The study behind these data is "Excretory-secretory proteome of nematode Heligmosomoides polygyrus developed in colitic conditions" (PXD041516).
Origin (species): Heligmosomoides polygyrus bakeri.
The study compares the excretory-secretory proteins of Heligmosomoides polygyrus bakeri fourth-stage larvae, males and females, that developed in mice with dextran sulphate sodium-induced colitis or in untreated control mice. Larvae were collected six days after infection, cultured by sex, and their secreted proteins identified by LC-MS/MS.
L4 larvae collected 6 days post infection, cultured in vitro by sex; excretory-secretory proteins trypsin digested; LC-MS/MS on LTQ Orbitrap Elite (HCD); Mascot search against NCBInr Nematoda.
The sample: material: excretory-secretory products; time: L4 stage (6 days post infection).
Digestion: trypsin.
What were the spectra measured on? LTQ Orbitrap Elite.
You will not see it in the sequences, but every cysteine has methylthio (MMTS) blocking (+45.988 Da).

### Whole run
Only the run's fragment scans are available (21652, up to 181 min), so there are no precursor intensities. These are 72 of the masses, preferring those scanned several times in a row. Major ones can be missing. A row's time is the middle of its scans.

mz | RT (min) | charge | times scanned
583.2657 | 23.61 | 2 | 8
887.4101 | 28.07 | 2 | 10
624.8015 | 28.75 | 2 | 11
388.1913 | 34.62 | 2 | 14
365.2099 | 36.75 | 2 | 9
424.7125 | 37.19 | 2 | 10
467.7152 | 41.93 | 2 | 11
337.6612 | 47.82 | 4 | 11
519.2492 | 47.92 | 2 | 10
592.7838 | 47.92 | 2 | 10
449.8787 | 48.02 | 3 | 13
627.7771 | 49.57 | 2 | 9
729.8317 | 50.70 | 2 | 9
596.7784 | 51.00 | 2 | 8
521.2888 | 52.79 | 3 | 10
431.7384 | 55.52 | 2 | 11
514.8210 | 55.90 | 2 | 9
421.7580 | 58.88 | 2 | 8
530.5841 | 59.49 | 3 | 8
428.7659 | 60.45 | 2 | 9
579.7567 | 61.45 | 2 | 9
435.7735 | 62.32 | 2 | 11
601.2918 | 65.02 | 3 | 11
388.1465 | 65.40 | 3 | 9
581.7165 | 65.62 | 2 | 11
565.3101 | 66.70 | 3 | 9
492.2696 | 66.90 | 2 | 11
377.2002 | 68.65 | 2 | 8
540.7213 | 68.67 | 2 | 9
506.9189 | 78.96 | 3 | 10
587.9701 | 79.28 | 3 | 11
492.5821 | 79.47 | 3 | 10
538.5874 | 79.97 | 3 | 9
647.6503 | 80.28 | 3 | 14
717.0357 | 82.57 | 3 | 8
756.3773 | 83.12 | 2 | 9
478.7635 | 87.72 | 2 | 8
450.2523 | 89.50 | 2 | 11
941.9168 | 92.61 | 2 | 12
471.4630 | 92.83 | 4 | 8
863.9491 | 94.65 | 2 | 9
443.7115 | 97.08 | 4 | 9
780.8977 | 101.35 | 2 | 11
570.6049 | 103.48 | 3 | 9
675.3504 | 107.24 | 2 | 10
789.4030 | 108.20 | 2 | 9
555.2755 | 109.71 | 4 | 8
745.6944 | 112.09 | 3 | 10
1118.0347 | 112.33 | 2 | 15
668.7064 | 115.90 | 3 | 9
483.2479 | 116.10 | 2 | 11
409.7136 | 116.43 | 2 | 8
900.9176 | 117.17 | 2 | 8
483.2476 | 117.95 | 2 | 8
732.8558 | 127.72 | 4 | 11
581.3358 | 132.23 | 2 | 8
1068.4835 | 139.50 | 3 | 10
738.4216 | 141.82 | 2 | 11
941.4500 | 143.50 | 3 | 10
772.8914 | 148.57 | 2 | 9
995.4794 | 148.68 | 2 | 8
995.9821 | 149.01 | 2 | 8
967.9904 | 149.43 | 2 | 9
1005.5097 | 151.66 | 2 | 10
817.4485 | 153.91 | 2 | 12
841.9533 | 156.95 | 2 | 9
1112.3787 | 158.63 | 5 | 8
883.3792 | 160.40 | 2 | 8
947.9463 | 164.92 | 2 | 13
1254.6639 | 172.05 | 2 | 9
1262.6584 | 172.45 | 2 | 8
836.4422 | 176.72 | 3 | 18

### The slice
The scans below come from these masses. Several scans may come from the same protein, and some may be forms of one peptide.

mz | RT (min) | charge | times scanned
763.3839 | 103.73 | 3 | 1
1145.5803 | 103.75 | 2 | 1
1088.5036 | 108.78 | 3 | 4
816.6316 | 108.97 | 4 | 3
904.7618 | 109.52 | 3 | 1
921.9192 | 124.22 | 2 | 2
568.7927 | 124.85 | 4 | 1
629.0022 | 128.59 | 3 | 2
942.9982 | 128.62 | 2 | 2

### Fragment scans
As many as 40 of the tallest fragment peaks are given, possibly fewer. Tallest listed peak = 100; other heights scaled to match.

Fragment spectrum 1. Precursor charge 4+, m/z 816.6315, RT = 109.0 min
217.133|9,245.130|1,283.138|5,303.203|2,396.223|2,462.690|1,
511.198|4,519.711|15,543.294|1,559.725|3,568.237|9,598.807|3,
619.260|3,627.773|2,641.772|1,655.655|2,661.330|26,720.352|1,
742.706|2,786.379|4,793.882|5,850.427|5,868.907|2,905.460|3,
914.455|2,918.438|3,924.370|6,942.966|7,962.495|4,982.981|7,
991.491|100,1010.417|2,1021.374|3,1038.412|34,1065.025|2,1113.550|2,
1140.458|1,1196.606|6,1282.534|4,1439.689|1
Match: DDIAHNEENPFPGQLFNEPHGPNVYEGVK
Estimated confidence: 90%
Protein: legumain (A0A8L8JU57)
Assignments: 303.203 is y3; 962.495 is y9; 1196.606 is y11; 598.807 is y11^2+; 1439.689 is y13; 720.352 is y13^2+; 793.882 is y14^2+; 850.427 is y15^2+; 914.455 is y16^2+; 942.966 is y17^2+; 991.491 is y18^2+; 661.330 is y18^3+; 1065.025 is y19^2+; 1113.550 is y20^2+; 742.706 is y20^3+; 924.370 is b8; 462.690 is b8^2+; 1038.412 is b9; 519.711 is b9^2+; 568.237 is b10^2+; 1282.534 is b11; 641.772 is b11^2+; 982.981 is y18-NH3^2+; 511.198 is b9-NH3^2+; 559.725 is b10-NH3^2+; 1010.417 is a9; 217.133 is internal-PF-CO; 245.130 is internal-PF; 283.138 is internal-PGQ; 396.223 is internal-PGQL; 543.294 is internal-PGQLF

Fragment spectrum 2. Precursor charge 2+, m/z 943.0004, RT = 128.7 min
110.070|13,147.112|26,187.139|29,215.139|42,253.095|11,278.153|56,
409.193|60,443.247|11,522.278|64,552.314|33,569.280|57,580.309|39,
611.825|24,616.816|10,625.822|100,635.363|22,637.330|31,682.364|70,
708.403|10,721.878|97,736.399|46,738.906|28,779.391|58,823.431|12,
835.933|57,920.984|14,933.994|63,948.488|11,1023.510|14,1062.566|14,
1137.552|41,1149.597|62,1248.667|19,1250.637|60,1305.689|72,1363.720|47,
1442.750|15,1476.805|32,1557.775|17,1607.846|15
Match: TLIDHGVSAENIILMMK
Estimated confidence: 99%
Protein: legumain (A0A8L8JU57)
Assignments: 147.112 is y1; 278.153 is y2; 409.193 is y3; 522.278 is y4; 635.363 is y5; 1062.566 is y9; 1149.597 is y10; 1248.667 is y11; 1305.689 is y12; 1442.750 is y13; 721.878 is y13^2+; 1557.775 is y14; 779.391 is y14^2+; 835.933 is y15^2+; 215.139 is b2; 443.247 is b4; 580.309 is b5; 637.330 is b6; 736.399 is b7; 823.431 is b8; 1023.510 is b10; 1137.552 is b11; 569.280 is b11^2+; 1250.637 is b12; 625.822 is b12^2+; 1363.720 is b13; 682.364 is b13^2+; 1476.805 is b14; 738.906 is b14^2+; 1607.846 is b15; 616.816 is b12-H2O^2+; 552.314 is a5; 708.403 is a7; 933.994 is precursor-H2O^2+; 253.095 is internal-DH; 110.070 is imm(H)

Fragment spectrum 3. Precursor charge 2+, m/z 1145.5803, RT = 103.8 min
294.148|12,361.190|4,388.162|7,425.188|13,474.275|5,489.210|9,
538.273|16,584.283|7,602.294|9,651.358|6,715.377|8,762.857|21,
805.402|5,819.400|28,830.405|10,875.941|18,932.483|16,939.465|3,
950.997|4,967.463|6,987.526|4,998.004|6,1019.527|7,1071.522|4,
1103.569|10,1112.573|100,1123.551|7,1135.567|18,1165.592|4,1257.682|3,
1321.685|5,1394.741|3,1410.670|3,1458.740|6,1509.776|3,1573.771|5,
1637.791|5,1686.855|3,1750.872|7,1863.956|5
Match: SYHTLIDHGVSAENIILMM[+15.9949]K with an M+2 precursor
Estimated confidence: 99%
Protein: legumain (A0A8L8JU57)
Assignments: 294.148 is y2; 425.188 is y3; 538.273 is y4; 651.358 is y5; 1165.592 is y10; 1321.685 is y12; 1458.740 is y13; 1573.771 is y14; 1686.855 is y15; 950.997 is y17^2+; 1019.527 is y18^2+; 388.162 is b3; 489.210 is b4; 602.294 is b5; 715.377 is b6; 830.405 is b7; 967.463 is b8; 1123.551 is b10; 1410.670 is b13; 762.857 is b14^2+; 1637.791 is b15; 819.400 is b15^2+; 1750.872 is b16; 875.941 is b16^2+; 1863.956 is b17; 932.483 is b17^2+; 998.004 is b18^2+; 1071.522 is b19^2+; 361.190 is y3-CH4SO; 474.275 is y4-CH4SO; 1257.682 is y12-CH4SO; 1394.741 is y13-CH4SO; 1509.776 is y14-CH4SO; 987.526 is y18-CH4SO^2+; 584.283 is b5-H2O; 939.465 is a8; 1112.573 is precursor-CH4SO^2+; 1135.567 is precursor-H2O^2+

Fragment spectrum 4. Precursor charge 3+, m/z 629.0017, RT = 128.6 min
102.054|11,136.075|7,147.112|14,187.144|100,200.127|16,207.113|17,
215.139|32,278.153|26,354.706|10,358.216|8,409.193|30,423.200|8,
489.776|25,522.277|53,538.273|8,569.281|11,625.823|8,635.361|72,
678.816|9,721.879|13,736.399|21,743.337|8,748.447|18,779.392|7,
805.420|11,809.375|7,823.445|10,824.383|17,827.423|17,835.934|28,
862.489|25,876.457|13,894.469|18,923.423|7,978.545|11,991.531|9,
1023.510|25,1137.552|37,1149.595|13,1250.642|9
The same neutral mass as scan 2, at another charge and at about the same time. Recurring here: that scan's y2, y3, y4, y5, y10, y13^2+, y14^2+ and y15^2+.
Match: TLIDHGVSAENIILMMK
Estimated confidence: 99%
Protein: legumain (A0A8L8JU57)
Assignments: 147.112 is y1; 278.153 is y2; 409.193 is y3; 522.277 is y4; 635.361 is y5; 748.447 is y6; 862.489 is y7; 991.531 is y8; 1149.595 is y10; 721.879 is y13^2+; 779.392 is y14^2+; 835.934 is y15^2+; 215.139 is b2; 736.399 is b7; 894.469 is b9; 1023.510 is b10; 1137.552 is b11; 569.281 is b11^2+; 1250.642 is b12; 625.823 is b12^2+; 827.423 is y15-NH3^2+; 805.420 is b8-H2O; 876.457 is b9-H2O; 187.144 is a2; 358.216 is internal-ILM; 423.200 is internal-IDHG; 102.054 is imm(E)

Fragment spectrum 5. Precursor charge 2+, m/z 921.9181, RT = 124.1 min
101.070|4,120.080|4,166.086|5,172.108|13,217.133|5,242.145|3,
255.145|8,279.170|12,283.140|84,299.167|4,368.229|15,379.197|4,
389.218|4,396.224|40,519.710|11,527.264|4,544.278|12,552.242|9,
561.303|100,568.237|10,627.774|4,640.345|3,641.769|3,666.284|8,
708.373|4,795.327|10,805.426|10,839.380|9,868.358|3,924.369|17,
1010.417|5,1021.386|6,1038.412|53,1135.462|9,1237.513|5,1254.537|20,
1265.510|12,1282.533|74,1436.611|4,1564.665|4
Relative to scan 1, the neutral mass is about 1420.68 Da lighter. Shared peaks include that scan's b8, b9, b9^2+, b10^2+, b11 and b11^2+.
Match: DDIAHNEENPFPGQLF
Estimated confidence: 99%
Protein: legumain (A0A8L8JU57)
Assignments: 166.086 is y1; 279.170 is y2; 561.303 is y5; 708.373 is y6; 805.426 is y7; 552.242 is b5; 666.284 is b6; 795.327 is b7; 924.369 is b8; 1038.412 is b9; 519.710 is b9^2+; 1135.462 is b10; 568.237 is b10^2+; 1282.533 is b11; 641.769 is b11^2+; 1436.611 is b13; 1564.665 is b14; 839.380 is b15^2+; 389.218 is y3-H2O; 544.278 is y5-NH3; 1021.386 is b9-NH3; 1265.510 is b11-NH3; 1010.417 is a9; 1254.537 is a11; 283.140 is internal-PGQ; 396.224 is internal-PGQL; 527.264 is internal-PFPGQ; 640.345 is internal-PFPGQL; 101.070 is imm(Q); 120.080 is imm(F)

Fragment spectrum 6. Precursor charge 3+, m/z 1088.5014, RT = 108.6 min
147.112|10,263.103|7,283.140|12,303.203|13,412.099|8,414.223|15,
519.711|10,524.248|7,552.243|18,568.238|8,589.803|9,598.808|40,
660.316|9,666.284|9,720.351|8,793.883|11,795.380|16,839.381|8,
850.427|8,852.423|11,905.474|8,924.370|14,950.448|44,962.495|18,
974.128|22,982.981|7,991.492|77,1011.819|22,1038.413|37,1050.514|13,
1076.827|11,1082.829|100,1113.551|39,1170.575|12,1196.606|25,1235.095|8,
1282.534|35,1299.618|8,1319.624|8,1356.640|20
Same neutral mass as scan 1, at another charge and at about the same time. Recurring here: scan 1's y9, y11, y11^2+, y13^2+, y14^2+, y15^2+, y18^2+ and y20^2+.
Match: DDIAHNEENPFPGQLFNEPHGPNVYEGVK
Estimated confidence: 99%
Protein: legumain (A0A8L8JU57)
Assignments: 147.112 is y1; 303.203 is y3; 905.474 is y8; 962.495 is y9; 1196.606 is y11; 598.808 is y11^2+; 720.351 is y13^2+; 793.883 is y14^2+; 850.427 is y15^2+; 991.492 is y18^2+; 1113.551 is y20^2+; 1170.575 is y21^2+; 1235.095 is y22^2+; 1299.618 is y23^2+; 1356.640 is y24^2+; 974.128 is y26^3+; 1011.819 is y27^3+; 552.243 is b5; 666.284 is b6; 924.370 is b8; 1038.413 is b9; 519.711 is b9^2+; 568.238 is b10^2+; 1282.534 is b11; 839.381 is b15^2+; 589.803 is y11-H2O^2+; 982.981 is y18-NH3^2+; 524.248 is a5; 1082.829 is precursor-NH3^3+; 283.140 is internal-PGQ

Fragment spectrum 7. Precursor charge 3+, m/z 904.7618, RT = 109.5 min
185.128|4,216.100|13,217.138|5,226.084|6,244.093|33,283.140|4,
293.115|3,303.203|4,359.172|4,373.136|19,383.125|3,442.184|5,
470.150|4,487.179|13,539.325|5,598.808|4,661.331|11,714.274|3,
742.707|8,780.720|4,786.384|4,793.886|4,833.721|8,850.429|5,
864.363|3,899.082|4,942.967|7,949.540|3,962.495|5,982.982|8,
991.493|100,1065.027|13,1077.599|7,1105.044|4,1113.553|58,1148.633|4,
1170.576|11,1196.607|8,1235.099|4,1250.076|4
Relative to scan 6, this peptide measures about 551.22 Da lighter. The peaks in common include that scan's y11, y11^2+, y14^2+, y15^2+, y18^2+, y20^2+, y21^2+ and y22^2+.
Match: NEENPFPGQLFNEPHGPNVYEGVK
Estimated confidence: 90%
Protein: legumain (A0A8L8JU57)
Assignments: 303.203 is y3; 962.495 is y9; 1196.607 is y11; 598.808 is y11^2+; 793.886 is y14^2+; 850.429 is y15^2+; 942.967 is y17^2+; 991.493 is y18^2+; 1065.027 is y19^2+; 1113.553 is y20^2+; 1170.576 is y21^2+; 780.720 is y21^3+; 1235.099 is y22^2+; 244.093 is b2; 373.136 is b3; 487.179 is b4; 982.982 is y18-NH3^2+; 1105.044 is y20-NH3^2+; 226.084 is b2-H2O; 470.150 is b4-NH3; 714.274 is b6-NH3; 216.100 is a2; 899.082 is precursor-NH3^3+; 283.140 is internal-PGQ; 293.115 is internal-YE; 359.172 is internal-NPF

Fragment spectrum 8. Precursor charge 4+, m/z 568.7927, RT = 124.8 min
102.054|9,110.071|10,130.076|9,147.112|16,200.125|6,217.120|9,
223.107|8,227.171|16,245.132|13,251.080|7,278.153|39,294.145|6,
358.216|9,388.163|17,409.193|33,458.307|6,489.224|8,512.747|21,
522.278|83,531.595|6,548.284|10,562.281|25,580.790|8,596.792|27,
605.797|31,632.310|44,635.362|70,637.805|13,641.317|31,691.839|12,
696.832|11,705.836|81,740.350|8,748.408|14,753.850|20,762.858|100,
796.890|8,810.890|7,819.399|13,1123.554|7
Against scan 2, this peptide measures about 387.16 Da heavier. The peaks in common include that scan's y1, y2, y3, y4 and y5. Moved by the same mass, divided by the ion's charge: that scan's b7 to 1123.554 (b10 here), b11^2+ to 762.858 (b14^2+ here), b12^2+ to 819.399 (b15^2+ here).
Match: SYHTLIDHGVSAENIILMMK
Estimated confidence: 99%
Protein: legumain (A0A8L8JU57)
Assignments: 147.112 is y1; 278.153 is y2; 409.193 is y3; 522.278 is y4; 635.362 is y5; 388.163 is b3; 512.747 is b9^2+; 1123.554 is b10; 562.281 is b10^2+; 605.797 is b11^2+; 641.317 is b12^2+; 705.836 is b13^2+; 762.858 is b14^2+; 819.399 is b15^2+; 596.792 is b11-H2O^2+; 632.310 is b12-H2O^2+; 696.832 is b13-H2O^2+; 753.850 is b14-H2O^2+; 810.890 is b15-NH3^2+; 223.107 is a2; 245.132 is internal-LM; 358.216 is internal-ILM; 102.054 is imm(E); 110.071 is imm(H)

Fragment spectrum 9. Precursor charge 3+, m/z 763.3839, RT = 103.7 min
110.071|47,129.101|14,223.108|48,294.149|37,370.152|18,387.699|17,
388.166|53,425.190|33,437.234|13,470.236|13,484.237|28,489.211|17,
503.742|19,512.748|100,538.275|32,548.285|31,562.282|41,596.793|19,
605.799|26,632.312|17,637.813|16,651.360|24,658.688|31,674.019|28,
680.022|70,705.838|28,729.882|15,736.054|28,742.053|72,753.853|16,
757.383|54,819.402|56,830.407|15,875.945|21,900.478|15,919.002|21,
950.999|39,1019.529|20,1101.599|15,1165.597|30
Against scan 8, this peptide measures about 15.99 Da heavier. Recurring here: scan 8's b3, b9^2+, b10^2+, b11^2+, b13^2+ and b15^2+. Moved by the same mass: scan 8's y2 to 294.149, y3 to 425.190, y4 to 538.275, y5 to 651.360.
Match: SYHTLIDHGVSAENIILMM[+15.9949]K
Estimated confidence: 90%
Close rivals: SYHTLIDHGVSAENIILM[+15.9949]MK - 5%
Localization is not certain.
Protein: legumain (A0A8L8JU57)
Assignments, assuming the first: 294.149 is y2; 425.190 is y3; 538.275 is y4; 651.360 is y5; 1165.597 is y10; 729.882 is y13^2+; 900.478 is y16^2+; 950.999 is y17^2+; 1019.529 is y18^2+; 680.022 is y18^3+; 388.166 is b3; 489.211 is b4; 830.407 is b7; 484.237 is b8^2+; 512.748 is b9^2+; 562.282 is b10^2+; 605.799 is b11^2+; 705.838 is b13^2+; 819.402 is b15^2+; 875.945 is b16^2+; 129.101 is y1-H2O; 1101.599 is y10-CH4SO; 919.002 is y17-CH4SO^2+; 370.152 is b3-H2O; 503.742 is b9-H2O^2+; 596.793 is b11-H2O^2+; 632.312 is b12-H2O^2+; 753.853 is b14-H2O^2+; 223.108 is a2; 742.053 is precursor-CH4SO^3+; 757.383 is precursor-H2O^3+; 110.071 is imm(H)

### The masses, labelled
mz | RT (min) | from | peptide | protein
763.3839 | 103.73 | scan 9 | SYHTLIDHGVSAENIILMM[+15.9949]K (site uncertain) | legumain (A0A8L8JU57)
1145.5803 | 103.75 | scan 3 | SYHTLIDHGVSAENIILMM[+15.9949]K with an M+2 precursor | legumain (A0A8L8JU57)
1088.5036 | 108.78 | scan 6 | DDIAHNEENPFPGQLFNEPHGPNVYEGVK | legumain (A0A8L8JU57)
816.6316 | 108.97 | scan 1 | DDIAHNEENPFPGQLFNEPHGPNVYEGVK | legumain (A0A8L8JU57)
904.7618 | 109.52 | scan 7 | NEENPFPGQLFNEPHGPNVYEGVK | legumain (A0A8L8JU57)
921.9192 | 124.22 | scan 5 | DDIAHNEENPFPGQLF | legumain (A0A8L8JU57)
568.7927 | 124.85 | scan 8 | SYHTLIDHGVSAENIILMMK | legumain (A0A8L8JU57)
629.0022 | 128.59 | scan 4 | TLIDHGVSAENIILMMK | legumain (A0A8L8JU57)
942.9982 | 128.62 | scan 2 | TLIDHGVSAENIILMMK | legumain (A0A8L8JU57)

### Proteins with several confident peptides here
- Scans 1, 2, 3, 4, 5, 6, 7, 8 and 9: 5 peptides of legumain (A0A8L8JU57). These scans cover residues 61-109 of its 398 residues.